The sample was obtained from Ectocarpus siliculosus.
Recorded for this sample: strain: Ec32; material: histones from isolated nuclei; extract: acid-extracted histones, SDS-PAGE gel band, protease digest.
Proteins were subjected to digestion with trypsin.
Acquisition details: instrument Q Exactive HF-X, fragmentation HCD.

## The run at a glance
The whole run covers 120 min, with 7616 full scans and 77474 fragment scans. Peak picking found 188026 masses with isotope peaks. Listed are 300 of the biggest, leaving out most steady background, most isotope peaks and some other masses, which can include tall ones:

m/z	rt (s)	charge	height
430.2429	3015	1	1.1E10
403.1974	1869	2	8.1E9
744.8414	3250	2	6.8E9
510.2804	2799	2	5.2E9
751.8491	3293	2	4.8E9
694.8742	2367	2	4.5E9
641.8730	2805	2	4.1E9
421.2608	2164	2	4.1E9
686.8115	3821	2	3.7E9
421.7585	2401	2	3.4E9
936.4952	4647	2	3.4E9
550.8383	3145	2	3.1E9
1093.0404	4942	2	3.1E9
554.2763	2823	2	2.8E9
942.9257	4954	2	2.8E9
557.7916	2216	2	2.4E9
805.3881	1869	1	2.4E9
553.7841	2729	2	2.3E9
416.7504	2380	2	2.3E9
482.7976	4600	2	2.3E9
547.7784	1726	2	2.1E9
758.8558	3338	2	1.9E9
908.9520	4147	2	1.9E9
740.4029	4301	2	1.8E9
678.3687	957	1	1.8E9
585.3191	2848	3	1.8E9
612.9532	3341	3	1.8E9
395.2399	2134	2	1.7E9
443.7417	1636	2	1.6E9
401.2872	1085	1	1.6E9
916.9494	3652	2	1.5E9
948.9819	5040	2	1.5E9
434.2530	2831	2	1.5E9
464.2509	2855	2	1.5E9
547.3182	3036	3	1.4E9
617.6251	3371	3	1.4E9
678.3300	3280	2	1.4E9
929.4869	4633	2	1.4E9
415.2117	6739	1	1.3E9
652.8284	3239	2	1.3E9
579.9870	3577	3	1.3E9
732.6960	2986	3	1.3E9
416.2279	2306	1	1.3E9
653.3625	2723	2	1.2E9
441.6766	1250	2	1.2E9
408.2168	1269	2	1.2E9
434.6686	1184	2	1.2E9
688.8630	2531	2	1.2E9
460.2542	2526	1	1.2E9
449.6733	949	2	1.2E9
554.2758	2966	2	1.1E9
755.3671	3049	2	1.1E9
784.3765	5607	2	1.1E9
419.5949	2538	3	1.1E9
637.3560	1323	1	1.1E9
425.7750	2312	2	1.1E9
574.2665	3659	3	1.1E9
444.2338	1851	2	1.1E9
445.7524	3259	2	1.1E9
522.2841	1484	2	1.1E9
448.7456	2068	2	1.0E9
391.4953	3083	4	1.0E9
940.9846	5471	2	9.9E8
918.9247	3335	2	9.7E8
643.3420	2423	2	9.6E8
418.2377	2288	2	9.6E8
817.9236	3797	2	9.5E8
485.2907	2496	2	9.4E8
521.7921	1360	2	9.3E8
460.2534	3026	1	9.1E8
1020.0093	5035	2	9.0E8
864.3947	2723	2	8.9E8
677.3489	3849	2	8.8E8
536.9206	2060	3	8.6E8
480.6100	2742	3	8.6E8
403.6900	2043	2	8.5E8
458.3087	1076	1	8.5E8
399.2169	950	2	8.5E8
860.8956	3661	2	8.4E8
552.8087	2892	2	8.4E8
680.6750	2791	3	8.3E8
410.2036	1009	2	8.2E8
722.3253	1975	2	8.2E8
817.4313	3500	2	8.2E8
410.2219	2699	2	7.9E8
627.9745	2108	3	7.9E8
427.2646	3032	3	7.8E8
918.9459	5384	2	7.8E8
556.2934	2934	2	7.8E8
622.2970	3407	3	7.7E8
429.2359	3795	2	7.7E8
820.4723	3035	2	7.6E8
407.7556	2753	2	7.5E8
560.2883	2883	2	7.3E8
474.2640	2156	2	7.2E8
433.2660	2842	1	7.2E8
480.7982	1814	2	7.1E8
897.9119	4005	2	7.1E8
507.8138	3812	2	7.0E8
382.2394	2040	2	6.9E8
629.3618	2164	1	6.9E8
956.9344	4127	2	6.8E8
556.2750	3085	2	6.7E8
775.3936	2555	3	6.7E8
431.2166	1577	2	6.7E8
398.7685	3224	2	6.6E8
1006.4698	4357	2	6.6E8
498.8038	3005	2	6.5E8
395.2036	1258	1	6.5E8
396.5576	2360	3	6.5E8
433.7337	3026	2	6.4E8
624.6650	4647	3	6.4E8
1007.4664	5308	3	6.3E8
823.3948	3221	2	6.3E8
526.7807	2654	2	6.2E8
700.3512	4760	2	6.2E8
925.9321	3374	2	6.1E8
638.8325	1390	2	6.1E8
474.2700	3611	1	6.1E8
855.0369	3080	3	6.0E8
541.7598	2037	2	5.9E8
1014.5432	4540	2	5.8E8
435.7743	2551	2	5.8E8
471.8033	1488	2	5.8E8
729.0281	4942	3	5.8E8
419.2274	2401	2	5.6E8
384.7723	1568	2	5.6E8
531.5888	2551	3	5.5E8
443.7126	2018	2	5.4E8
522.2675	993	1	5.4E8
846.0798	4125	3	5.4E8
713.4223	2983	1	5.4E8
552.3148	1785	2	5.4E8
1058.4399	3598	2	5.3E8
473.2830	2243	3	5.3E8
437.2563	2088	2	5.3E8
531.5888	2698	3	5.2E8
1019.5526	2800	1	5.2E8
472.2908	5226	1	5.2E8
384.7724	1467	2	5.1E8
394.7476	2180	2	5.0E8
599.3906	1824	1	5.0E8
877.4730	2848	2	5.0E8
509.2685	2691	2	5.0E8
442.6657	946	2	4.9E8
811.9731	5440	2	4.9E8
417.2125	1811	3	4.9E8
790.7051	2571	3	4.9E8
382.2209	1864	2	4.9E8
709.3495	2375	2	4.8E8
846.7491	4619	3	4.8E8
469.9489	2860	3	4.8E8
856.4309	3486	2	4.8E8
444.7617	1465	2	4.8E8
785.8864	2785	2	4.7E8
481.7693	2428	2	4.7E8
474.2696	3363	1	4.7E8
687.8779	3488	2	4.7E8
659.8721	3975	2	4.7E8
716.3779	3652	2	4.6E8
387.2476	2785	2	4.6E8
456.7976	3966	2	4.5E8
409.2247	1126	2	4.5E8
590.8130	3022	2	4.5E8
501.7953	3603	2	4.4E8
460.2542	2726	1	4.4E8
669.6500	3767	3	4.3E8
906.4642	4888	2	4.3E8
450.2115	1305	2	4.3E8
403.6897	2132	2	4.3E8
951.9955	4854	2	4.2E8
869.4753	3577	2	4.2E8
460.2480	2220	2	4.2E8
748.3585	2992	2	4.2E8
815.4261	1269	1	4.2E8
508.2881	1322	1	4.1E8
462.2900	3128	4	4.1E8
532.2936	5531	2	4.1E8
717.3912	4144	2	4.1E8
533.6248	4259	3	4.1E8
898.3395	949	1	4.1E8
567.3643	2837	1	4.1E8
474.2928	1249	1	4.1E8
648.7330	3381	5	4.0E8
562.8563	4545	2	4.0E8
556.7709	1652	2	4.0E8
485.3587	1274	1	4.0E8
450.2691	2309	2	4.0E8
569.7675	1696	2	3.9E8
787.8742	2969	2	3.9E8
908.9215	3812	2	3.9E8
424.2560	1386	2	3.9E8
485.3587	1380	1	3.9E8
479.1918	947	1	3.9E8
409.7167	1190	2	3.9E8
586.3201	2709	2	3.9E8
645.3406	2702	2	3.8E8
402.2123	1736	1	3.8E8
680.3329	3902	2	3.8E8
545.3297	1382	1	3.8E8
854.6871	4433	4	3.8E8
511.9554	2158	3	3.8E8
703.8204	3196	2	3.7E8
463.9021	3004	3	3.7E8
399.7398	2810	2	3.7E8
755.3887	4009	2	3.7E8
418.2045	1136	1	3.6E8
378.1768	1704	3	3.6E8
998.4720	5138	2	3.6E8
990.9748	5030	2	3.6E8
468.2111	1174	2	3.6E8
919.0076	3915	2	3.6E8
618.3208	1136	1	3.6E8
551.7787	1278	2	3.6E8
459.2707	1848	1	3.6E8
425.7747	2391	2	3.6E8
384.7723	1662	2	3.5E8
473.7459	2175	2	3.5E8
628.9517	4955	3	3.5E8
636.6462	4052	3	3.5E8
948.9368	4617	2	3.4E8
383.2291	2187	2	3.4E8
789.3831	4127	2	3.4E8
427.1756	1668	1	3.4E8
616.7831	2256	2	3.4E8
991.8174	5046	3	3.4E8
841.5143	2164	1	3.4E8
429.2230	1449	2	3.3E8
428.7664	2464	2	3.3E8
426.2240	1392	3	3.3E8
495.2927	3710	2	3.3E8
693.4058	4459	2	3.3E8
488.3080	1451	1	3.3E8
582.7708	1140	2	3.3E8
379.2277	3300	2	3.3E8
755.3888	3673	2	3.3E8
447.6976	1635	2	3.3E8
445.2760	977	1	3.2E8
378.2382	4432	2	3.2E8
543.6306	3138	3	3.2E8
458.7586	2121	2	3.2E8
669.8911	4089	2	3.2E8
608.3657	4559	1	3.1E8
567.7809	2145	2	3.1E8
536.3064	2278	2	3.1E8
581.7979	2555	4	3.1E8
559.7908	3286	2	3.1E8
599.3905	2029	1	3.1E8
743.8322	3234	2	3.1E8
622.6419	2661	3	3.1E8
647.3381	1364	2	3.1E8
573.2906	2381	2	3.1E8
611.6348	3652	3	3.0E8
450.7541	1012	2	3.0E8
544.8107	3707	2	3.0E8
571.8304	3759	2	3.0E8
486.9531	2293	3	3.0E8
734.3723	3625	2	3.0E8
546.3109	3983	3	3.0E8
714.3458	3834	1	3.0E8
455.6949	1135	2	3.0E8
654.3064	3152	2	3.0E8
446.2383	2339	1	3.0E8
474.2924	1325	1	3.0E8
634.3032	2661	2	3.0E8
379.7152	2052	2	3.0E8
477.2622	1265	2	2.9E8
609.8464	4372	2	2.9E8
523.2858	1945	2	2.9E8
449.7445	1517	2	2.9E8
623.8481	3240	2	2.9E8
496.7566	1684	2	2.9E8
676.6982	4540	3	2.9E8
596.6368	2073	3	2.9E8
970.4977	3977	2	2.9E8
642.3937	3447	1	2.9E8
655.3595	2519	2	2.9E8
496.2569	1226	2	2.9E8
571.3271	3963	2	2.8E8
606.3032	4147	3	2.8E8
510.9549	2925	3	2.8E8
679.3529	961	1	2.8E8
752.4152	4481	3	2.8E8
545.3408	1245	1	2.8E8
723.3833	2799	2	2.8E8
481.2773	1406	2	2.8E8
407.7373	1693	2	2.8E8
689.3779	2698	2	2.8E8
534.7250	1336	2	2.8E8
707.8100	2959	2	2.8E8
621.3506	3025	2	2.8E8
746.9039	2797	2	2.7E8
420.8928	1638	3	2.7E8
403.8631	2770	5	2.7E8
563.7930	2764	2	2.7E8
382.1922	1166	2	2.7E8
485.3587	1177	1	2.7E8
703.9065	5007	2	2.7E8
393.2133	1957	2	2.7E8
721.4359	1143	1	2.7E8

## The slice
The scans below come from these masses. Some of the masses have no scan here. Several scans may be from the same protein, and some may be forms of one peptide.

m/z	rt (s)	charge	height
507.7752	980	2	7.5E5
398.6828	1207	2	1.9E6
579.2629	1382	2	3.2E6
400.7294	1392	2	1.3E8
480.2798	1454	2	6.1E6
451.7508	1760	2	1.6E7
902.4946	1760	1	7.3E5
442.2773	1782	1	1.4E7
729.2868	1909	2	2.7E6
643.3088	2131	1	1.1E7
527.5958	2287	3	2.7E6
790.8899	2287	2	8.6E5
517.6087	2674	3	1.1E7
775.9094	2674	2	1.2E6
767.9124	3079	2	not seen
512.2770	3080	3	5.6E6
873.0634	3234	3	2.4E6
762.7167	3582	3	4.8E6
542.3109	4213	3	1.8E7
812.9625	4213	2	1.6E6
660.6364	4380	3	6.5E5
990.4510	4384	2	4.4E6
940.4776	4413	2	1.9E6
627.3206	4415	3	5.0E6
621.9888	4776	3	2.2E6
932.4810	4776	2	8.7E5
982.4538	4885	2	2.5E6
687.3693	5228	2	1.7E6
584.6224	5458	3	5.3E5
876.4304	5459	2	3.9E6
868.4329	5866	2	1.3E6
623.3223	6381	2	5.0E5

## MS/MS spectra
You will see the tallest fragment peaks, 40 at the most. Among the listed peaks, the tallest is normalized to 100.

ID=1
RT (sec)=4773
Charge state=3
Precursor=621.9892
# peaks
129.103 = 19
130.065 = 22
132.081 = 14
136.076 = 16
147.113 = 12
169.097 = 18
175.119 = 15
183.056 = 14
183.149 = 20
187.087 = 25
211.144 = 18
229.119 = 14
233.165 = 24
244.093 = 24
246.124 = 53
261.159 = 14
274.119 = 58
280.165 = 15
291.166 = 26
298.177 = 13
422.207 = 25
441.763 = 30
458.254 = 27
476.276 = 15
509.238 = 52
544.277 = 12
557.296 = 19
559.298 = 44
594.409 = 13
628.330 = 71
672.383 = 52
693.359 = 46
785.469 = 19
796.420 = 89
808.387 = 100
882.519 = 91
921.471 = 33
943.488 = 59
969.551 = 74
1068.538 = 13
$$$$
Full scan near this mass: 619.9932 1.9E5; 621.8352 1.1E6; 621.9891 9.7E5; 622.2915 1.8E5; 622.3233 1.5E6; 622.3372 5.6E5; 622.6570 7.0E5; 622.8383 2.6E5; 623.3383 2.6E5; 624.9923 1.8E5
Peak annotations:
| m/z | ion |
|---|---|
| 147.113 | y_1 |
| 291.166 | y_3 |
| 422.207 | y_4 |
| 509.238 | y_5 |
| 693.359 | y_7 |
| 808.387 | y_8 |
| 921.471 | y_9 |
| 1068.538 | y_10 |
| 557.296 | b_5 |
| 628.330 | b_6 |
| 796.420 | b_8 |
| 943.488 | b_9 |
| 129.103 | y_1-H2O |
| 169.097 | AP internal |
| 229.119 | LD internal |
| 233.165 | FL-CO internal |
| 261.159 | FL internal |
| 544.277 | PAFLD internal |
Candidates: {"KDDVVAPAFLDALSMGSK": 0.99}
Likely interfering peptide: SWSPLLTPWR [z=2] - y_1 175.119, b_2 274.119, y_3 458.254, y_4 559.298, y_5 672.383, y_6 785.469, y_7 882.519, y_8 969.551

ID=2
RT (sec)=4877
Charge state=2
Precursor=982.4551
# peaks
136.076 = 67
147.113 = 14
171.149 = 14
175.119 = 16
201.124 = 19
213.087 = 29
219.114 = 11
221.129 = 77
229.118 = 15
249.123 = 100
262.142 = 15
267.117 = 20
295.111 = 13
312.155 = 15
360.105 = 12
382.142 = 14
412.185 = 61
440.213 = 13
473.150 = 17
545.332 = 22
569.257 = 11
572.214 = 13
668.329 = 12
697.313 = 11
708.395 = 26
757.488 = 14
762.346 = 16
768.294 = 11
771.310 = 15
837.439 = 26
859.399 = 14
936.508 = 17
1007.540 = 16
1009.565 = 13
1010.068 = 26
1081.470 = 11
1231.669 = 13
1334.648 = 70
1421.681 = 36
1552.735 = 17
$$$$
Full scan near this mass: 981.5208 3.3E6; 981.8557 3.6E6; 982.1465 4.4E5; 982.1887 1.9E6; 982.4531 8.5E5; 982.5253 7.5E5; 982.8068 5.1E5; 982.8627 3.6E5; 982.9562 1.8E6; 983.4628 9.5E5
Peak annotations:
| m/z | ion |
|---|---|
| 147.113 | y_1 |
| 262.142 | y_2 |
| 545.332 | y_5 |
| 708.395 | y_6 |
| 837.439 | y_7 |
| 936.508 | y_8 |
| 1007.540 | y_9 |
| 1334.648 | y_12 |
| 1421.681 | y_13 |
| 1552.735 | y_14 |
| 249.123 | b_2 |
| 412.185 | b_3 |
| 221.129 | a_2 |
| 201.124 | VE-CO internal |
| 213.087 | PD internal |
| 229.118 | VE internal |
| 267.117 | YM-CO internal |
| 295.111 | YM internal |
| 382.142 | YMS internal |
| 136.076 | Y immonium |
Candidates: {"TFYMSPDDAVEYGLIDK": 0.99}

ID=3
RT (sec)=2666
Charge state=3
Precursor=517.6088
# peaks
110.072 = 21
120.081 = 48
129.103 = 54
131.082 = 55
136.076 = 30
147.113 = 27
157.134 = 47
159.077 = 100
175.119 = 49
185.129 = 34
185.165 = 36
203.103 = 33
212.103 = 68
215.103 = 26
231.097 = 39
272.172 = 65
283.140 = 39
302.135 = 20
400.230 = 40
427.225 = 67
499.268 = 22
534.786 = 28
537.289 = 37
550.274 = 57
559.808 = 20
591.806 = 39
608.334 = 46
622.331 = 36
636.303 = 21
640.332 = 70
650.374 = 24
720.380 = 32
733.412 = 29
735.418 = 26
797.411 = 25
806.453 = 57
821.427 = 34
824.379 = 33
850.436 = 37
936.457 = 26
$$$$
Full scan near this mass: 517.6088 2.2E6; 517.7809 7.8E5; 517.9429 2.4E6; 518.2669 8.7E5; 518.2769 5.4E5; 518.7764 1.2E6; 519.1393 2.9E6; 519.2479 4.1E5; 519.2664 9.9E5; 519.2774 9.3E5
Peak annotations:
| m/z | ion |
|---|---|
| 175.119 | y_1 |
| 272.172 | y_2 |
| 400.230 | y_3 |
| 537.289 | y_4 |
| 650.374 | y_5 |
| 797.411 | y_6 |
| 499.268 | y_8++ |
| 534.786 | y_9++ |
| 591.806 | y_10++ |
| 427.225 | y_11+++ |
| 159.077 | b_2 |
| 640.332 | b_12++ |
| 733.412 | y_6-CH4SO |
| 559.808 | y_10-CH4SO++ |
| 131.082 | a_2 |
| 283.140 | PNA internal |
| 110.072 | H immonium |
Candidates: {"SALPNASIM[+15.9949]LHQPR": 0.99}

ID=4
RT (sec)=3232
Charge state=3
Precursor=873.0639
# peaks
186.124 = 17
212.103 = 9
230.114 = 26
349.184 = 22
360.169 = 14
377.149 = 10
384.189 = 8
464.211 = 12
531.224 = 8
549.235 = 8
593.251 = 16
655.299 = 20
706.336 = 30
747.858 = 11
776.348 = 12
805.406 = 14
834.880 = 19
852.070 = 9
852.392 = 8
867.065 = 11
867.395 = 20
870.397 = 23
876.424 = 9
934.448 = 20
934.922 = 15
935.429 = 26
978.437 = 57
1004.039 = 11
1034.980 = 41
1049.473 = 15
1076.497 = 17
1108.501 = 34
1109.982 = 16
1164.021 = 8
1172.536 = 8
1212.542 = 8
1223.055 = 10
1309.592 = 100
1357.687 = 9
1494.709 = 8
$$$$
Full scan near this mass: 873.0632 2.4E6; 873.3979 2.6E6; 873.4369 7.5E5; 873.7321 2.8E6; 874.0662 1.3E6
Peak annotations:
| m/z | ion |
|---|---|
| 349.184 | y_3 |
| 464.211 | y_4 |
| 593.251 | y_5 |
| 706.336 | y_6 |
| 805.406 | y_7 |
| 934.448 | y_8 |
| 1049.473 | y_9 |
| 1212.542 | y_10 |
| 1309.592 | y_11 |
| 655.299 | y_11++ |
| 1494.709 | y_13 |
| 747.858 | y_13++ |
| 834.880 | y_14++ |
| 870.397 | y_15++ |
| 934.922 | y_16++ |
| 978.437 | y_17++ |
| 1034.980 | y_18++ |
| 1108.501 | y_19++ |
| 1172.536 | y_20++ |
| 1223.055 | y_21++ |
| 549.235 | b_5 |
| 1076.497 | y_19-CH4SO++ |
| 1164.021 | y_20-NH3++ |
| 384.189 | b_4-H2O |
| 531.224 | b_5-H2O |
| 776.348 | b_14-NH3++ |
| 867.065 | precursor-H2O+++ |
| 867.395 | precursor-NH3+++ |
| 186.124 | GK internal |
| 212.103 | TQ-H2O internal |
| 230.114 | TQ internal |
| 360.169 | C[+71.0371]GK internal |
| 377.149 | TQM[+15.9949] internal |
| 935.429 | y_16++ M+1 |
Candidates: {"TATQM[+15.9949]LSEAC[+71.0371]GKPYDEVLEDSSR": 0.90}

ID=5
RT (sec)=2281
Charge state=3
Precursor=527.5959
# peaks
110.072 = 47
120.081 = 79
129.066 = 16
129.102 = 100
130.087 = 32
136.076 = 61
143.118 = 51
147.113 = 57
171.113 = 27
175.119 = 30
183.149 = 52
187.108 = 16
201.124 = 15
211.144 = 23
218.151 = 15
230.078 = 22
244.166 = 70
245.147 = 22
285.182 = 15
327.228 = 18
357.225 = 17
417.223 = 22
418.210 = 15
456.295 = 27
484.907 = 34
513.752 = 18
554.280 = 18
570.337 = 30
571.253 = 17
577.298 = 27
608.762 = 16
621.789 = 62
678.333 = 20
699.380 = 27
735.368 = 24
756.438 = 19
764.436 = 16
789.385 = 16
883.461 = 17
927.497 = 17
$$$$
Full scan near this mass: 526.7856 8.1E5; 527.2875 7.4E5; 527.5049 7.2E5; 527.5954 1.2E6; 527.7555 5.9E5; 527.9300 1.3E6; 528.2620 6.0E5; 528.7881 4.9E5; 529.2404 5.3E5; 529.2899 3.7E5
Peak annotations:
| m/z | ion |
|---|---|
| 175.119 | y_1 |
| 417.223 | y_4 |
| 554.280 | y_5 |
| 513.752 | y_9++ |
| 621.789 | y_11++ |
| 678.333 | y_12++ |
| 484.907 | y_13+++ |
| 129.066 | b_2 |
| 110.072 | H immonium |
Candidates: {"GAPLTDLEETHGGQR": 0.99}

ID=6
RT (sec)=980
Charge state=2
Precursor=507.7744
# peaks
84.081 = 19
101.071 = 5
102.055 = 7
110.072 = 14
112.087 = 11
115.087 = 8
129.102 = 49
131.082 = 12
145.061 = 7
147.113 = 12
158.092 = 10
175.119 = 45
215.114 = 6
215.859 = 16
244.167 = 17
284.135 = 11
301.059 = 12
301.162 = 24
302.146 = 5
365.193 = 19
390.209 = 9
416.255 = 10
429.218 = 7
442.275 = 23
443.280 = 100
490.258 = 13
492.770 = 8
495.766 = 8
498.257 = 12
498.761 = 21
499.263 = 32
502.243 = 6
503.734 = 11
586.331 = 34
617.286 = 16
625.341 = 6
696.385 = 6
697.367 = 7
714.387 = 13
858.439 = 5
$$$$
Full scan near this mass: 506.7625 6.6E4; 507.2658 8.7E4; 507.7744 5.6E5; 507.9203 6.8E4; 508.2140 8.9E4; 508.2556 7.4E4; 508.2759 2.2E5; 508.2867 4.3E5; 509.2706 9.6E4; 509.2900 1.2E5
Peak annotations:
| m/z | ion |
|---|---|
| 175.119 | y_1 |
| 390.209 | y_4 |
| 586.331 | y_6 |
| 714.387 | y_7 |
| 145.061 | b_2 |
| 301.162 | b_3 |
| 429.218 | b_4 |
| 625.341 | b_6 |
| 696.385 | b_7 |
| 158.092 | y_1-NH3 |
| 215.114 | y_2-NH3 |
| 302.146 | y_3-NH3 |
| 697.367 | y_7-NH3 |
| 284.135 | b_3-NH3 |
| 499.263 | precursor-NH3++ |
| 101.071 | Q immonium |
| 112.087 | R-NH3 immonium |
Candidates: {"SGRQPVASGR": 0.99}

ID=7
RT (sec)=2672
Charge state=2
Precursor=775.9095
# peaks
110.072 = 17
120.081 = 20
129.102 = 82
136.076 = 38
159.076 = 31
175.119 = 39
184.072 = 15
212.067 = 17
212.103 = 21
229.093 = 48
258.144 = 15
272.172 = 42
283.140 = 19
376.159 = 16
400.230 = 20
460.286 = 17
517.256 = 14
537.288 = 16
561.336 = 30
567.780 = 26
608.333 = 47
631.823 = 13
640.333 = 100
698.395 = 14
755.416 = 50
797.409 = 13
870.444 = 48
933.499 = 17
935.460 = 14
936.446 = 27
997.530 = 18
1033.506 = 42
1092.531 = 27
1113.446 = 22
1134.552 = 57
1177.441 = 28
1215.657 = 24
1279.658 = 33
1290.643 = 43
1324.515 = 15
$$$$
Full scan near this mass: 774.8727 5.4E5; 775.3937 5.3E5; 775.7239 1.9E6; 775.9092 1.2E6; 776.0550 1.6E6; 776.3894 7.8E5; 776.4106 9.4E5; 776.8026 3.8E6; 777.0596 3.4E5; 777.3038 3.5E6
The same neutral mass as scan 3, at another charge and at about the same time. The peaks in common include scan 3's b_2, b_12++, y_1, y_2, y_3, y_4 and y_6.
Peak annotations:
| m/z | ion |
|---|---|
| 175.119 | y_1 |
| 272.172 | y_2 |
| 400.230 | y_3 |
| 537.288 | y_4 |
| 797.409 | y_6 |
| 997.530 | y_8 |
| 159.076 | b_2 |
| 1279.658 | b_12 |
| 640.333 | b_12++ |
| 1215.657 | y_11-CH4SO |
| 1134.552 | b_11-NH3 |
| 567.780 | b_11-NH3++ |
| 283.140 | PNA internal |
| 110.072 | H immonium |
Candidates: {"SALPNASIM[+15.9949]LHQPR": 0.99}
Likely interfering peptide: KYSQGNVSAVGVTYDGHTALTR [z=3] - y_4 460.286, y_5 561.336, y_6 698.395, y_7 755.416, y_8 870.444, b_9 935.460, y_9 1033.506, y_12 1290.643

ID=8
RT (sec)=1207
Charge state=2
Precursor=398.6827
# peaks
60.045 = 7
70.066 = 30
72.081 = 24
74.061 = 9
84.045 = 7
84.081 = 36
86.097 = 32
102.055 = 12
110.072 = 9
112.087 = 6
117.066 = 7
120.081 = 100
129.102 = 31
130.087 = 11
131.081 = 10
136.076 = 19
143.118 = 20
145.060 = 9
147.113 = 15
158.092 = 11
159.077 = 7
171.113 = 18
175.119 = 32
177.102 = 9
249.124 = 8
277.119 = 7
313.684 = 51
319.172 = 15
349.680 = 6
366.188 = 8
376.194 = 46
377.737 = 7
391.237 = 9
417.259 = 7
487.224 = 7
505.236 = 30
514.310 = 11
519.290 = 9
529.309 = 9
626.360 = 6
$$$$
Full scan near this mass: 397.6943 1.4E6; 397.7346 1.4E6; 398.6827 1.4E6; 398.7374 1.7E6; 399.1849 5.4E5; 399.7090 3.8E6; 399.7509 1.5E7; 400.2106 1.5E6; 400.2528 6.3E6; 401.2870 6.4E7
Peak annotations:
| m/z | ion |
|---|---|
| 175.119 | y_1 |
| 319.172 | y_3 |
| 376.194 | y_4 |
| 505.236 | y_5 |
| 145.060 | b_2 |
| 158.092 | y_1-NH3 |
| 487.224 | y_5-H2O |
| 60.045 | a_1 |
| 117.066 | a_2 |
| 84.045 | E-H2O immonium |
| 102.055 | E immonium |
| 112.087 | R-NH3 immonium |
| 120.081 | F immonium |
Candidates: {"SGFEGGSR": 0.99}

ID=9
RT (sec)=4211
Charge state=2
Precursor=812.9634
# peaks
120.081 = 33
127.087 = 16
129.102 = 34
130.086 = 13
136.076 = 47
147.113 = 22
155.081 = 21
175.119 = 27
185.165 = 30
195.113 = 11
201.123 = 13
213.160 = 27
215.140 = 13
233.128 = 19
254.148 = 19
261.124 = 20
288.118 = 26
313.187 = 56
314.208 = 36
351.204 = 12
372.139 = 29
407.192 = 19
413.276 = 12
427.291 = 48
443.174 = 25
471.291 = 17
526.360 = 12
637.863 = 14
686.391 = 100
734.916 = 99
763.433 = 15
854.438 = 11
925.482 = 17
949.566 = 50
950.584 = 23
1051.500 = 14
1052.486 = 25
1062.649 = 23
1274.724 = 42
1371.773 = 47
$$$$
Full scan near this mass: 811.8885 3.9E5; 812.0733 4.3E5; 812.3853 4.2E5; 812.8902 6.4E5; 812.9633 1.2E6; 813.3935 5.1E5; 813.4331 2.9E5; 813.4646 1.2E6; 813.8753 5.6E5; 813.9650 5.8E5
Peak annotations:
| m/z | ion |
|---|---|
| 175.119 | y_1 |
| 949.566 | y_8 |
| 1062.649 | y_9 |
| 1274.724 | y_11 |
| 637.863 | y_11++ |
| 1371.773 | y_12 |
| 686.391 | y_12++ |
| 734.916 | y_13++ |
| 763.433 | y_14++ |
| 254.148 | b_3 |
| 351.204 | b_4 |
| 129.102 | a_2 |
| 127.087 | GP-CO internal |
| 155.081 | GP internal |
| 195.113 | PP internal |
| 201.123 | SL internal |
| 314.208 | SLL internal |
| 407.192 | PPPD internal |
| 427.291 | SLLL internal |
Candidates: {"VGPPPDLPSLLLHNR": 0.99}

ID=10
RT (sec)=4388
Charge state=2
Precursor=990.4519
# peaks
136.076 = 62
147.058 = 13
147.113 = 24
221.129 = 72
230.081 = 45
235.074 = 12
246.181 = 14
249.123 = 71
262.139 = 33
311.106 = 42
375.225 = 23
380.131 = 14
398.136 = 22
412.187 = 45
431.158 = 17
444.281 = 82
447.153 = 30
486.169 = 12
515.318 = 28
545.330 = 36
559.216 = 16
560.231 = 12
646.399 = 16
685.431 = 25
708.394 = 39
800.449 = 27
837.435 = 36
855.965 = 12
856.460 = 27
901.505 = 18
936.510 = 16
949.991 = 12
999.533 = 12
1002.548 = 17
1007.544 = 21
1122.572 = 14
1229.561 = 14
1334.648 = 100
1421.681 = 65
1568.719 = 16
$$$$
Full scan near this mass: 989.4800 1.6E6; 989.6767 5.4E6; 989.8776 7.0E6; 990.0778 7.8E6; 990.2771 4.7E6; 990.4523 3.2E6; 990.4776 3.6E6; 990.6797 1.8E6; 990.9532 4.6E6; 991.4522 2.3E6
Relative to scan 2, the neutral mass is about 15.99 Da heavier. Shared peaks include that scan's y_2, y_5, y_6, y_7, y_8, y_9, y_12 and y_13. Moved by the same mass: scan 2's y_14 to 1568.719.
Peak annotations:
| m/z | ion |
|---|---|
| 147.113 | y_1 |
| 262.139 | y_2 |
| 375.225 | y_3 |
| 545.330 | y_5 |
| 708.394 | y_6 |
| 837.435 | y_7 |
| 936.510 | y_8 |
| 1007.544 | y_9 |
| 1122.572 | y_10 |
| 1334.648 | y_12 |
| 1421.681 | y_13 |
| 1568.719 | y_14 |
| 249.123 | b_2 |
| 412.187 | b_3 |
| 221.129 | a_2 |
| 235.074 | M[+15.9949]S internal |
| 311.106 | YM[+15.9949] internal |
| 380.131 | YM[+15.9949]S-H2O internal |
| 398.136 | YM[+15.9949]S internal |
| 447.153 | M[+15.9949]SPD internal |
| 136.076 | Y immonium |
Candidates: {"TFYM[+15.9949]SPDDAVEYGLIDK": 0.99}

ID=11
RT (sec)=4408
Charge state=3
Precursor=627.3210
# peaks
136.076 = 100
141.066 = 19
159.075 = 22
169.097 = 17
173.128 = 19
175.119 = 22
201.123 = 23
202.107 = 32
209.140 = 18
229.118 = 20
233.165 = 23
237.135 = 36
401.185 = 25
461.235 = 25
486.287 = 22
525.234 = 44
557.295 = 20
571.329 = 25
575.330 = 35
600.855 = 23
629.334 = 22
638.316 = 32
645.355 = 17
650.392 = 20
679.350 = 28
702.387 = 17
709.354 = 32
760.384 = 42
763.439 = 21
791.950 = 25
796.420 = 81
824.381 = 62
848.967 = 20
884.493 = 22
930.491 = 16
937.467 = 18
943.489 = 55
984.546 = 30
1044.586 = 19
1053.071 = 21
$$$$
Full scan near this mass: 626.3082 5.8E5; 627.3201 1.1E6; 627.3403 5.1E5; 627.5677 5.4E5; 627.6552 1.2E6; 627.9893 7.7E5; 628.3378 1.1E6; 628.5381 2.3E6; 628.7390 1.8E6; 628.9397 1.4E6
Compared with scan 1, this peptide measures about 16.00 Da heavier. The peaks in common include that scan's b_5, b_8 and b_9. Moved by the same mass: that scan's y_5 to 525.234, y_7 to 709.354, y_8 to 824.381, y_9 to 937.467.
Peak annotations:
| m/z | ion |
|---|---|
| 525.234 | y_5 |
| 638.316 | y_6 |
| 709.354 | y_7 |
| 824.381 | y_8 |
| 937.467 | y_9 |
| 557.295 | b_5 |
| 796.420 | b_8 |
| 943.489 | b_9 |
| 461.235 | y_5-CH4SO |
| 645.355 | y_7-CH4SO |
| 760.384 | y_8-CH4SO |
Candidates: {"KDDVVAPAFLDALSM[+15.9949]GSK": 0.90}

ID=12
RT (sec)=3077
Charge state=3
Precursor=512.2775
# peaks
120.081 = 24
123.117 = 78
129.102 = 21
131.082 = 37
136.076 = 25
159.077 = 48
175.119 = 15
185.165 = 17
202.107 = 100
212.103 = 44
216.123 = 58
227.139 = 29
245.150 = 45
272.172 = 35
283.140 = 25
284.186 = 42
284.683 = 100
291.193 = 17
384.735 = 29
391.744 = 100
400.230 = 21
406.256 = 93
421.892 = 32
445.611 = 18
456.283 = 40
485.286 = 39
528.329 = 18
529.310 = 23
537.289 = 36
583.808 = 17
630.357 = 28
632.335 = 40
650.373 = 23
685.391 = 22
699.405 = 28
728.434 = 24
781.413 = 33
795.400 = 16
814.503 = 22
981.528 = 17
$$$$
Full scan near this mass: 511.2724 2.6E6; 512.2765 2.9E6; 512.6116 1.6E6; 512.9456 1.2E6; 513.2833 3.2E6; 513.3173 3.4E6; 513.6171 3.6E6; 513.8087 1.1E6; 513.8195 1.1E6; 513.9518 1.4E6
Against scan 7, this peptide measures about 15.99 Da lighter. Recurring here: scan 7's b_2, y_1, y_2, y_3 and y_4. Shifted by that mass, divided by the ion's charge: scan 7's b_12++ to 632.335, y_6 to 781.413, y_8 to 981.528.
Peak annotations:
| m/z | ion |
|---|---|
| 175.119 | y_1 |
| 272.172 | y_2 |
| 400.230 | y_3 |
| 537.289 | y_4 |
| 650.373 | y_5 |
| 781.413 | y_6 |
| 981.528 | y_8 |
| 583.808 | y_10++ |
| 421.892 | y_11+++ |
| 159.077 | b_2 |
| 632.335 | b_12++ |
| 131.082 | a_2 |
| 283.140 | PNA internal |
Candidates: {"SALPNASIMLHQPR": 0.99}

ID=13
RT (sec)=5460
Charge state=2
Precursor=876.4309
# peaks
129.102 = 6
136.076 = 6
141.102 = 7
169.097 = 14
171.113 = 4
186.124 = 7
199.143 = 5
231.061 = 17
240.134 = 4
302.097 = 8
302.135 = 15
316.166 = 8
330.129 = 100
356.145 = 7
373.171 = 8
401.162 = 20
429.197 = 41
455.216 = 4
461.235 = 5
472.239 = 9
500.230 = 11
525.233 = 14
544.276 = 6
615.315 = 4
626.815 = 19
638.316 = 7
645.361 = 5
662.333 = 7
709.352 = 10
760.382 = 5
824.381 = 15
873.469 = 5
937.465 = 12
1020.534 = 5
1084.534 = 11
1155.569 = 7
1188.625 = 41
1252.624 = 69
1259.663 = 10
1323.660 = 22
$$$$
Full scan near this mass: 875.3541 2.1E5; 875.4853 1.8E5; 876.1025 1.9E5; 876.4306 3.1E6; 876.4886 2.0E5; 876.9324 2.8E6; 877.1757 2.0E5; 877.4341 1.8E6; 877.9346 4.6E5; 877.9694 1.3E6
Relative to scan 11, the neutral mass is about 128.09 Da lighter. Shared peaks include scan 11's y_5, y_6, y_7, y_8 and y_9. Shifted by that mass: that scan's b_5 to 429.197 (b_4 here).
Peak annotations:
| m/z | ion |
|---|---|
| 525.233 | y_5 |
| 638.316 | y_6 |
| 709.352 | y_7 |
| 824.381 | y_8 |
| 937.465 | y_9 |
| 1084.534 | y_10 |
| 1155.569 | y_11 |
| 1252.624 | y_12 |
| 626.815 | y_12++ |
| 1323.660 | y_13 |
| 662.333 | y_13++ |
| 231.061 | b_2 |
| 330.129 | b_3 |
| 429.197 | b_4 |
| 500.230 | b_5 |
| 129.102 | y_1-H2O |
| 461.235 | y_5-CH4SO |
| 760.382 | y_8-CH4SO |
| 873.469 | y_9-CH4SO |
| 1020.534 | y_10-CH4SO |
| 1188.625 | y_12-CH4SO |
| 1259.663 | y_13-CH4SO |
| 302.135 | a_3 |
| 472.239 | a_5 |
| 141.102 | AP-CO internal |
| 169.097 | AP internal |
| 171.113 | VA internal |
| 199.143 | VV internal |
| 240.134 | APA internal |
| 316.166 | PAF internal |
| 544.276 | PAFLD internal |
| 615.315 | PAFLDA internal |
Candidates: {"DDVVAPAFLDALSM[+15.9949]GSK": 0.99}

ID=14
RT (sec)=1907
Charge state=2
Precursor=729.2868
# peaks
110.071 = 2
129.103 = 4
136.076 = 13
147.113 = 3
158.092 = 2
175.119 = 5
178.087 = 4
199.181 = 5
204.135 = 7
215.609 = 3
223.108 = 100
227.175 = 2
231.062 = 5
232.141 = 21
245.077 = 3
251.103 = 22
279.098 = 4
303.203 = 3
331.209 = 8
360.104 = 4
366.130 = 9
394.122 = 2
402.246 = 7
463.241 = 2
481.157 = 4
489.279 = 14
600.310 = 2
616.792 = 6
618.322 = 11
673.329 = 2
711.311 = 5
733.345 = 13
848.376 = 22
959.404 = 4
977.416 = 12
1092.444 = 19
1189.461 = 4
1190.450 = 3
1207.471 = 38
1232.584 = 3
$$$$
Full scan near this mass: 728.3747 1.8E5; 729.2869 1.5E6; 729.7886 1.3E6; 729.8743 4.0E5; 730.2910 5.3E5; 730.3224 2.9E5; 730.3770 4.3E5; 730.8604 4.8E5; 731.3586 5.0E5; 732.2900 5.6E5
Peak annotations:
| m/z | ion |
|---|---|
| 175.119 | y_1 |
| 232.141 | y_2 |
| 331.209 | y_3 |
| 402.246 | y_4 |
| 489.279 | y_5 |
| 618.322 | y_6 |
| 733.345 | y_7 |
| 848.376 | y_8 |
| 977.416 | y_9 |
| 1092.444 | y_10 |
| 1207.471 | y_11 |
| 251.103 | b_2 |
| 366.130 | b_3 |
| 481.157 | b_4 |
| 158.092 | y_1-NH3 |
| 600.310 | y_6-H2O |
| 959.404 | y_9-H2O |
| 1189.461 | y_11-H2O |
| 1190.450 | y_11-NH3 |
| 223.108 | a_2 |
| 231.062 | DD internal |
| 245.077 | DE internal |
| 279.098 | YD internal |
| 360.104 | DDE internal |
| 394.122 | YDD internal |
| 136.076 | Y immonium |
Candidates: {"SYDDEDDESAVGR": 0.99}

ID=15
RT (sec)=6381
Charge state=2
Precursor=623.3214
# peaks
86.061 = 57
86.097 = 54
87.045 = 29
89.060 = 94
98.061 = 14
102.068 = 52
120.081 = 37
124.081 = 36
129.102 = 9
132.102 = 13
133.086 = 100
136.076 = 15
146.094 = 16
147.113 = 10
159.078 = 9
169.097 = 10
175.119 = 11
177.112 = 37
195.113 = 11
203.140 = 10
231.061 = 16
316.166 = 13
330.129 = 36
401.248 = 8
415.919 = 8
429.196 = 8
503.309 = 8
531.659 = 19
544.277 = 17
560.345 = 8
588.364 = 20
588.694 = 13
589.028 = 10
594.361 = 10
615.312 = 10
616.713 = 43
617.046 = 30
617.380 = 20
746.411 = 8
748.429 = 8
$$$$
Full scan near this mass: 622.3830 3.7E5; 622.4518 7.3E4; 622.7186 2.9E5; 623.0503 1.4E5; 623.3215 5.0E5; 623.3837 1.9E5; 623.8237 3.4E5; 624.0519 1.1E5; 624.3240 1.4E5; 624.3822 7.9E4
Compared with scan 13, the neutral mass is about 506.22 Da lighter. The peaks in common include that scan's b_2, b_3 and b_4. Shifted by that mass: that scan's y_6 to 132.102 (y_1 here), y_7 to 203.140 (y_2 here), y_12 to 746.411 (y_7 here).
Peak annotations:
| m/z | ion |
|---|---|
| 132.102 | y_1 |
| 203.140 | y_2 |
| 746.411 | y_7 |
| 231.061 | b_2 |
| 330.129 | b_3 |
| 429.196 | b_4 |
| 86.097 | L/I immonium |
| 120.081 | F immonium |
Candidates: {"DDVVAPAFLDAL": 0.80, "none of these": 0.20}

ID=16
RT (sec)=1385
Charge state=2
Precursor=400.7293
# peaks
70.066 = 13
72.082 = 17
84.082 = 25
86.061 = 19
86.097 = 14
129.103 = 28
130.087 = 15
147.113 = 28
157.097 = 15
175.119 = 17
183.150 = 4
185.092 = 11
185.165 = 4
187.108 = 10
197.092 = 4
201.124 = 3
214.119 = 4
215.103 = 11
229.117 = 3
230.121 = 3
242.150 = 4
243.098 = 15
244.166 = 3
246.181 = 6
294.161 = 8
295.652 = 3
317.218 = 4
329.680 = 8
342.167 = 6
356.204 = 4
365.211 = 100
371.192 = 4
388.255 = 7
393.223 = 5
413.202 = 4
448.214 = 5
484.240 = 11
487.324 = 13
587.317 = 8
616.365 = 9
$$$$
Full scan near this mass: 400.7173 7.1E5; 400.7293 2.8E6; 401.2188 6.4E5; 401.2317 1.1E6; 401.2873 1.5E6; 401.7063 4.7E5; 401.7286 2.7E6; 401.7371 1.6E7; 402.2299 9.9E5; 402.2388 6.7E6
Peak annotations:
| m/z | ion |
|---|---|
| 147.113 | y_1 |
| 246.181 | y_2 |
| 317.218 | y_3 |
| 388.255 | y_4 |
| 487.324 | y_5 |
| 244.166 | y_5++ |
| 616.365 | y_6 |
| 185.092 | b_2 |
| 413.202 | b_4 |
| 484.240 | b_5 |
| 129.103 | y_1-H2O |
| 130.087 | y_1-NH3 |
| 157.097 | a_2 |
| 242.150 | VAA internal |
| 371.192 | EVAA internal |
| 70.066 | P immonium |
| 72.082 | V immonium |
| 84.082 | K-NH3 immonium |
Candidates: {"SPEVAAVK": 0.50, "SEPVAAVK": 0.20, "none of these": 0.30}
The peaks leave doubt about the order of one residue pair.

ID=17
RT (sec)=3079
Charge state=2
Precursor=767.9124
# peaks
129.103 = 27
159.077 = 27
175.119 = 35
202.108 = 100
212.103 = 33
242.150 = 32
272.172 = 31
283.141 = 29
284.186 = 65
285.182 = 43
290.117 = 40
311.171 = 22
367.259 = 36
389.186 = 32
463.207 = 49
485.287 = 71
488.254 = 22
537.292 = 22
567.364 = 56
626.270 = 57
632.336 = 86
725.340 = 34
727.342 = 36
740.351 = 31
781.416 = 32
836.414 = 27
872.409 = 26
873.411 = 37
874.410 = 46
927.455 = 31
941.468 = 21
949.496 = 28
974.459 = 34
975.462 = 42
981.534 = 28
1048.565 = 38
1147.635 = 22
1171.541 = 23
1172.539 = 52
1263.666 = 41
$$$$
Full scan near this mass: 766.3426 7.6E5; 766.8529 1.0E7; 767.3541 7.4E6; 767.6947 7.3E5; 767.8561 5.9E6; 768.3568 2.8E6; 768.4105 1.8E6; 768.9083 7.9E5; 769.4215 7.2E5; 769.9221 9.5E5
The same neutral mass as scan 12, at another charge and at about the same time. Shared peaks include scan 12's b_2, b_12++, y_1, y_2, y_4, y_6 and y_8.
Peak annotations:
| m/z | ion |
|---|---|
| 175.119 | y_1 |
| 272.172 | y_2 |
| 537.292 | y_4 |
| 781.416 | y_6 |
| 981.534 | y_8 |
| 159.077 | b_2 |
| 1263.666 | b_12 |
| 632.336 | b_12++ |
Candidates: {"SALPNASIMLHQPR": 0.90}

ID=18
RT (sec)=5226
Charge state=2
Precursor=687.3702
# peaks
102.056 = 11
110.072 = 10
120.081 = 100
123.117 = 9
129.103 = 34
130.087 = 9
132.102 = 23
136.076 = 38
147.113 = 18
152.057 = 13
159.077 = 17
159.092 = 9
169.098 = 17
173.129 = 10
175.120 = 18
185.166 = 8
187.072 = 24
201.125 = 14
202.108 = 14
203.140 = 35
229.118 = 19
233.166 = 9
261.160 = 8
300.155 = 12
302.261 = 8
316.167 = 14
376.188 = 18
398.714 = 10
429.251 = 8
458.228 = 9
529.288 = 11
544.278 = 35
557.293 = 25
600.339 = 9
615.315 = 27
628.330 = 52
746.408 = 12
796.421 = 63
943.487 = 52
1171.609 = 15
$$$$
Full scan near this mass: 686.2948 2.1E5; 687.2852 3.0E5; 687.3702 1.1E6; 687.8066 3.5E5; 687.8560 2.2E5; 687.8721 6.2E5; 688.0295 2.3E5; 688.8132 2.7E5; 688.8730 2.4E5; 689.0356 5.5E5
Against scan 1, this peptide measures about 490.22 Da lighter. Recurring here: scan 1's b_5, b_6, b_8 and b_9. Moved by the same mass: that scan's y_7 to 203.140 (y_2 here).
Peak annotations:
| m/z | ion |
|---|---|
| 132.102 | y_1 |
| 203.140 | y_2 |
| 746.408 | y_7 |
| 458.228 | b_4 |
| 557.293 | b_5 |
| 628.330 | b_6 |
| 796.421 | b_8 |
| 398.714 | b_8++ |
| 943.487 | b_9 |
| 1171.609 | b_11 |
| 300.155 | y_3-H2O |
| 600.339 | a_6 |
| 159.077 | DA-CO internal |
| 169.098 | AP internal |
| 187.072 | DA internal |
| 201.125 | LD-CO internal |
| 229.118 | LD internal |
| 233.166 | FL-CO internal |
| 261.160 | FL internal |
| 316.167 | PAF internal |
| 376.188 | FLD internal |
| 429.251 | PAFL internal |
| 544.278 | PAFLD internal |
| 615.315 | PAFLDA internal |
| 120.081 | F immonium |
Candidates: {"KDDVVAPAFLDAL": 0.99}

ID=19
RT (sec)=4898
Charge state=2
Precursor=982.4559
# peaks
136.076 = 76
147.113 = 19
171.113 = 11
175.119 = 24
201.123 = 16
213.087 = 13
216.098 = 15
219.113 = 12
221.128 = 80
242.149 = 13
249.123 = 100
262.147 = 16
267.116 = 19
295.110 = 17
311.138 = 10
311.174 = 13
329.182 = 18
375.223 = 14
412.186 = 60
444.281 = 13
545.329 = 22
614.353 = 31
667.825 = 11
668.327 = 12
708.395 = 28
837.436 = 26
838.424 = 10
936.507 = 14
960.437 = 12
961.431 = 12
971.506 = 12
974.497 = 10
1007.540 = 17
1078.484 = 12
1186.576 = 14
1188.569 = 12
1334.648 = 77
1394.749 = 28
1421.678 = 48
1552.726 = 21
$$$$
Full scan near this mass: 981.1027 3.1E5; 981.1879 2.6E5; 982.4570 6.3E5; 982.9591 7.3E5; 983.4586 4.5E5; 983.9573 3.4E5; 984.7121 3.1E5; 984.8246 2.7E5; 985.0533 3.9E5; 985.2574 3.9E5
The same precursor as scan 2 and at about the same time. Shared peaks include scan 2's y_5, y_6, y_7, y_8, y_9, y_12, y_13 and y_14.
Peak annotations:
| m/z | ion |
|---|---|
| 147.113 | y_1 |
| 375.223 | y_3 |
| 545.329 | y_5 |
| 708.395 | y_6 |
| 837.436 | y_7 |
| 936.507 | y_8 |
| 1007.540 | y_9 |
| 1334.648 | y_12 |
| 667.825 | y_12++ |
| 1421.678 | y_13 |
| 1552.726 | y_14 |
| 249.123 | b_2 |
| 412.186 | b_3 |
| 221.128 | a_2 |
| 171.113 | AV internal |
| 213.087 | PD internal |
| 267.116 | YM-CO internal |
| 295.110 | YM internal |
| 311.138 | FY internal |
| 136.076 | Y immonium |
| 668.327 | y_12++ M+1 |
Candidates: {"TFYMSPDDAVEYGLIDK": 0.99}

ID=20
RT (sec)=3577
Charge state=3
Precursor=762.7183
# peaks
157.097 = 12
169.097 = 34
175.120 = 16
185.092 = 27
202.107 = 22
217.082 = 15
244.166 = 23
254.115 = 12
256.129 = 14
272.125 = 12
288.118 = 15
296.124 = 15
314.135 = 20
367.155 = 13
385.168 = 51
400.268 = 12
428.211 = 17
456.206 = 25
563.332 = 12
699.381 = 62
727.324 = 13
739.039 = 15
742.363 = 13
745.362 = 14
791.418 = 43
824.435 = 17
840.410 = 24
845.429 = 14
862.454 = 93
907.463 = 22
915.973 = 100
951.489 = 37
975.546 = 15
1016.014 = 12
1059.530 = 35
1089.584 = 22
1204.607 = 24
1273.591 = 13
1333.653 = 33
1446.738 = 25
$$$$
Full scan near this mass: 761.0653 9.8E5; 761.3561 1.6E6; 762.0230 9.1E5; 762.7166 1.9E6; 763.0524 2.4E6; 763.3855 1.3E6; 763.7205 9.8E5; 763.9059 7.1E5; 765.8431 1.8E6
Peak annotations:
| m/z | ion |
|---|---|
| 244.166 | y_2 |
| 400.268 | y_3 |
| 563.332 | y_4 |
| 791.418 | y_6 |
| 862.454 | y_7 |
| 975.546 | y_8 |
| 1089.584 | y_9 |
| 1204.607 | y_10 |
| 1333.653 | y_11 |
| 1446.738 | y_12 |
| 915.973 | y_16++ |
| 951.489 | y_17++ |
| 1016.014 | y_18++ |
| 1059.530 | y_19++ |
| 739.039 | y_20+++ |
| 169.097 | b_2 |
| 256.129 | b_3 |
| 456.206 | b_5 |
| 727.324 | b_8 |
| 840.410 | b_9 |
| 845.429 | y_7-NH3 |
| 907.463 | y_16-NH3++ |
| 157.097 | PS-CO internal |
| 185.092 | PS internal |
| 217.082 | SE internal |
| 254.115 | PSS-H2O internal |
| 272.125 | PSS internal |
| 288.118 | SEA internal |
| 296.124 | PSE-H2O internal |
| 314.135 | PSE internal |
Candidates: {"APSEAPSSIIEDNIANNYRPK": 0.99}

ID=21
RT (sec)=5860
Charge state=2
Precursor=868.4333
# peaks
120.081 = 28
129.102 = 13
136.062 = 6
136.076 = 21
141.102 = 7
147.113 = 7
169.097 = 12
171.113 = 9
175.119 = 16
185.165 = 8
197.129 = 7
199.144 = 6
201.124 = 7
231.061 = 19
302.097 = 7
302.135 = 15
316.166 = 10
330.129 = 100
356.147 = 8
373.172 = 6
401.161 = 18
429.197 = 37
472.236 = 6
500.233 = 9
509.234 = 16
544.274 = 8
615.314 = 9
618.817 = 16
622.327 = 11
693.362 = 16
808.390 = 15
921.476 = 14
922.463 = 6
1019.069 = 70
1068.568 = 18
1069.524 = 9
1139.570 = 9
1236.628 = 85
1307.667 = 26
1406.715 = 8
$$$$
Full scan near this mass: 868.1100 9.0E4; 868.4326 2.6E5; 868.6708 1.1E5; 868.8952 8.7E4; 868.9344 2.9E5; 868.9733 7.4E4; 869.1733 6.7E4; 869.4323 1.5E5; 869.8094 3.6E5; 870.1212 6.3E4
Against scan 13, the neutral mass is about 16.00 Da lighter. The peaks in common include scan 13's b_2, b_3, b_4 and b_5. Moved by the same mass: that scan's y_5 to 509.234, y_6 to 622.327, y_7 to 693.362, y_8 to 808.390, y_9 to 921.476.
Peak annotations:
| m/z | ion |
|---|---|
| 147.113 | y_1 |
| 509.234 | y_5 |
| 622.327 | y_6 |
| 693.362 | y_7 |
| 808.390 | y_8 |
| 921.476 | y_9 |
| 1139.570 | y_11 |
| 1236.628 | y_12 |
| 618.817 | y_12++ |
| 1307.667 | y_13 |
| 1406.715 | y_14 |
| 231.061 | b_2 |
| 330.129 | b_3 |
| 429.197 | b_4 |
| 500.233 | b_5 |
| 129.102 | y_1-H2O |
| 302.135 | a_3 |
| 472.236 | a_5 |
| 141.102 | AP-CO internal |
| 169.097 | AP internal |
| 171.113 | VA internal |
| 199.144 | VV internal |
| 201.124 | LS internal |
| 316.166 | PAF internal |
| 544.274 | PAFLD internal |
| 615.314 | PAFLDA internal |
| 120.081 | F immonium |
Candidates: {"DDVVAPAFLDALSMGSK": 0.99}

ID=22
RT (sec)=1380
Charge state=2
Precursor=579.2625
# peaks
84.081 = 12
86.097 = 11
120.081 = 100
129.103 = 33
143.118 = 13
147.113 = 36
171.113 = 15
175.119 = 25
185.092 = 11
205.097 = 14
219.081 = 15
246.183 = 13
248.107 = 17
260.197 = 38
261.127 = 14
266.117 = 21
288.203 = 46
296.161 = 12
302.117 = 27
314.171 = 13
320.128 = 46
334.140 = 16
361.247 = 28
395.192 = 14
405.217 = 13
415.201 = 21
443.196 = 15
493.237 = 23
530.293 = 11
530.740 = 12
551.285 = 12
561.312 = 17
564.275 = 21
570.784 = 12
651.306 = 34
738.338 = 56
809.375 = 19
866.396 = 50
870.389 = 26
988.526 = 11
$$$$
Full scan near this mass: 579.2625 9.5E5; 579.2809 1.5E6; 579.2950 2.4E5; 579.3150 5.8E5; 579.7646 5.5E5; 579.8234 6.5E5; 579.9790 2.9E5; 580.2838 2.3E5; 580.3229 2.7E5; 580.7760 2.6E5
Peak annotations:
| m/z | ion |
|---|---|
| 175.119 | y_1 |
| 493.237 | y_5 |
| 564.275 | y_6 |
| 651.306 | y_7 |
| 738.338 | y_8 |
| 809.375 | y_9 |
| 866.396 | y_10 |
| 120.081 | F immonium |
Candidates: {"SGFGASSAGSSSR": 0.99}

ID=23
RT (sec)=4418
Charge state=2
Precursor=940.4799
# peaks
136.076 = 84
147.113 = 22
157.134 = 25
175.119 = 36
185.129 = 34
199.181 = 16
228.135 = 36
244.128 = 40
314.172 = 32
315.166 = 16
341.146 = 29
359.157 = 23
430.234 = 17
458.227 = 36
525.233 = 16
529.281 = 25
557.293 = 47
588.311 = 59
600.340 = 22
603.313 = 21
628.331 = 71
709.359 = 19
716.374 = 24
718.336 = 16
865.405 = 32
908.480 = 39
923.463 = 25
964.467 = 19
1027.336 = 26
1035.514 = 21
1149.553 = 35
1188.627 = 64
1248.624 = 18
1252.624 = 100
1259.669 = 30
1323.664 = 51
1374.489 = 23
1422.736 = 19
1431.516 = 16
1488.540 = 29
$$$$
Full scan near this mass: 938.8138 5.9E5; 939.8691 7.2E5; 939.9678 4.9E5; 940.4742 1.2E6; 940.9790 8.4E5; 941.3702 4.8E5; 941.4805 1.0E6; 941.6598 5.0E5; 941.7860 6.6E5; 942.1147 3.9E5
The same neutral mass as scan 11, at another charge and at about the same time. The peaks in common include scan 11's b_5, y_5 and y_7.
Peak annotations:
| m/z | ion |
|---|---|
| 147.113 | y_1 |
| 525.233 | y_5 |
| 709.359 | y_7 |
| 1252.624 | y_12 |
| 1323.664 | y_13 |
| 1422.736 | y_14 |
| 244.128 | b_2 |
| 359.157 | b_3 |
| 458.227 | b_4 |
| 557.293 | b_5 |
| 628.331 | b_6 |
| 1188.627 | y_12-CH4SO |
| 1259.669 | y_13-CH4SO |
| 341.146 | b_3-H2O |
| 600.340 | a_6 |
| 908.480 | precursor-CH4SO++ |
| 314.172 | DVV internal |
Candidates: {"KDDVVAPAFLDALSM[+15.9949]GSK": 0.90}

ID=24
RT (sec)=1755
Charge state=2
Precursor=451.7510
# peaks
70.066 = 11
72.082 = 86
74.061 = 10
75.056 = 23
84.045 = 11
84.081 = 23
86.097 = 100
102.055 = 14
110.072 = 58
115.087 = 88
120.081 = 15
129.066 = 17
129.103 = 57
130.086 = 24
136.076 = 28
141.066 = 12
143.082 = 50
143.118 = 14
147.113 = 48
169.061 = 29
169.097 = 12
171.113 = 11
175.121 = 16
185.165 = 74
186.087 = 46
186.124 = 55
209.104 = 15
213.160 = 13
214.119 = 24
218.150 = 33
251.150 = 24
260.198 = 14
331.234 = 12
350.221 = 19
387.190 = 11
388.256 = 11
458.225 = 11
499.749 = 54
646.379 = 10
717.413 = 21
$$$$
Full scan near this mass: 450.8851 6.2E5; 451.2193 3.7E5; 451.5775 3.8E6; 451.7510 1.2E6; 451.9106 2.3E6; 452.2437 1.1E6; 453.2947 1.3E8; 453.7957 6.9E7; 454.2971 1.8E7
Peak annotations:
| m/z | ion |
|---|---|
| 147.113 | y_1 |
| 260.198 | y_2 |
| 331.234 | y_3 |
| 646.379 | y_6 |
| 717.413 | y_7 |
| 186.087 | b_2 |
| 129.103 | y_1-H2O |
| 130.086 | y_1-NH3 |
| 169.061 | b_2-NH3 |
| 387.190 | ASDI internal |
| 84.045 | Q-NH3 immonium |
| 84.081 | K-NH3 immonium |
| 86.097 | L/I immonium |
Candidates: {"GQASDIAIK": 0.99}

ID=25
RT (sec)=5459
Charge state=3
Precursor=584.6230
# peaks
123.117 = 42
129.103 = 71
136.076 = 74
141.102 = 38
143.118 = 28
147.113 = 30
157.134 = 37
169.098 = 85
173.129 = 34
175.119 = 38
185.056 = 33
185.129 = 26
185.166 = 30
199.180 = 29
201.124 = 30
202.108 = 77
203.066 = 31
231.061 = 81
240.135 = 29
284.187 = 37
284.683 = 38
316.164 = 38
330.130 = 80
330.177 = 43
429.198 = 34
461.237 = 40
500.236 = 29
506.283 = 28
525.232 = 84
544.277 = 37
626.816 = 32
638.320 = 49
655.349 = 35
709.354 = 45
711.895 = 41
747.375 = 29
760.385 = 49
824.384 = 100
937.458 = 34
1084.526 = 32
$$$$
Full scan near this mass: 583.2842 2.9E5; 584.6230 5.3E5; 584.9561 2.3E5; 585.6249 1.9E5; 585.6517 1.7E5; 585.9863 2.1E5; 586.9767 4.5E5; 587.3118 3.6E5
Same neutral mass as scan 13, in a different charge state and at about the same time. Recurring here: that scan's b_5, y_5, y_6, y_7, y_8, y_9, y_10 and y_12++.
Peak annotations:
| m/z | ion |
|---|---|
| 147.113 | y_1 |
| 525.232 | y_5 |
| 638.320 | y_6 |
| 709.354 | y_7 |
| 824.384 | y_8 |
| 937.458 | y_9 |
| 1084.526 | y_10 |
| 626.816 | y_12++ |
| 231.061 | b_2 |
| 330.130 | b_3 |
| 429.198 | b_4 |
| 500.236 | b_5 |
| 129.103 | y_1-H2O |
| 461.237 | y_5-CH4SO |
| 760.385 | y_8-CH4SO |
| 203.066 | a_2 |
| 240.135 | APA internal |
| 316.164 | PAF internal |
| 544.277 | PAFLD internal |
Candidates: {"DDVVAPAFLDALSM[+15.9949]GSK": 0.99}

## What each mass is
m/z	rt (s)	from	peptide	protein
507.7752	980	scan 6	SGRQPVASGR	Uncharacterized protein (D8LQ66)
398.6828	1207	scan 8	SGFEGGSR	Uncharacterized protein (D8LQ66)
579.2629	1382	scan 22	SGFGASSAGSSSR	Uncharacterized protein (D8LQ66)
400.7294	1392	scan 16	SPEVAAVK (uncertain)	-
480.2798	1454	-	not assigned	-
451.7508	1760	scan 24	GQASDIAIK	CLP
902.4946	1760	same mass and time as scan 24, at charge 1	GQASDIAIK	CLP
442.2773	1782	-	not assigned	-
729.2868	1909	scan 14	SYDDEDDESAVGR	Uncharacterized protein (D8LQ66)
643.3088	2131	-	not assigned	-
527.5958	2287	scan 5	GAPLTDLEETHGGQR	Uncharacterized protein (D8LQ66)
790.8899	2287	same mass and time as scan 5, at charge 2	GAPLTDLEETHGGQR	Uncharacterized protein (D8LQ66)
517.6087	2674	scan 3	SALPNASIM[+15.9949]LHQPR	CLP
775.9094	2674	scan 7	SALPNASIM[+15.9949]LHQPR	CLP
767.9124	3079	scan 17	SALPNASIMLHQPR	CLP
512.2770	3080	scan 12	SALPNASIMLHQPR	CLP
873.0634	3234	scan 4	TATQM[+15.9949]LSEAC[+71.0371]GKPYDEVLEDSSR	CLP
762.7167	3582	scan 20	APSEAPSSIIEDNIANNYRPK	Uncharacterized protein (D8LQ66)
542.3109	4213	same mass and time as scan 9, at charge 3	VGPPPDLPSLLLHNR	CLP
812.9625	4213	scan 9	VGPPPDLPSLLLHNR	CLP
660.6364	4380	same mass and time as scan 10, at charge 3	TFYM[+15.9949]SPDDAVEYGLIDK	CLP
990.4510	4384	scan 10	TFYM[+15.9949]SPDDAVEYGLIDK	CLP
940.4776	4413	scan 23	KDDVVAPAFLDALSM[+15.9949]GSK	CLP
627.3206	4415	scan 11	KDDVVAPAFLDALSM[+15.9949]GSK	CLP
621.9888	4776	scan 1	KDDVVAPAFLDALSMGSK	CLP
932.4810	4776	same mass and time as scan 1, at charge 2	KDDVVAPAFLDALSMGSK	CLP
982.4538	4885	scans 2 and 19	TFYMSPDDAVEYGLIDK	CLP
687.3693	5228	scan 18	KDDVVAPAFLDAL	CLP
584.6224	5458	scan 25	DDVVAPAFLDALSM[+15.9949]GSK	CLP
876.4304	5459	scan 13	DDVVAPAFLDALSM[+15.9949]GSK	CLP
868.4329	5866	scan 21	DDVVAPAFLDALSMGSK	CLP
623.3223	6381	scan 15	DDVVAPAFLDAL (uncertain)	CLP, if the peptide is right

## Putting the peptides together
- Scans 1, 2, 3, 4, 7, 9, 10, 11, 12, 13, 17, 18, 19, 21, 23, 24 and 25: 8 peptides of ATP-dependent Clp protease proteolytic subunit (CLP, D7G416). These scans cover residues 107-121, 215-228, 233-241, 251-290 and 297-314 of its 323 residues. Scan 15 may belong here too.
- Scans 5, 6, 8, 14, 20 and 22: 6 peptides of Uncharacterized protein (Esi_0059_0064, D8LQ66). These scans cover residues 757-777, 1062-1084, 1090-1110 and 1135-1149 of its 1150 residues.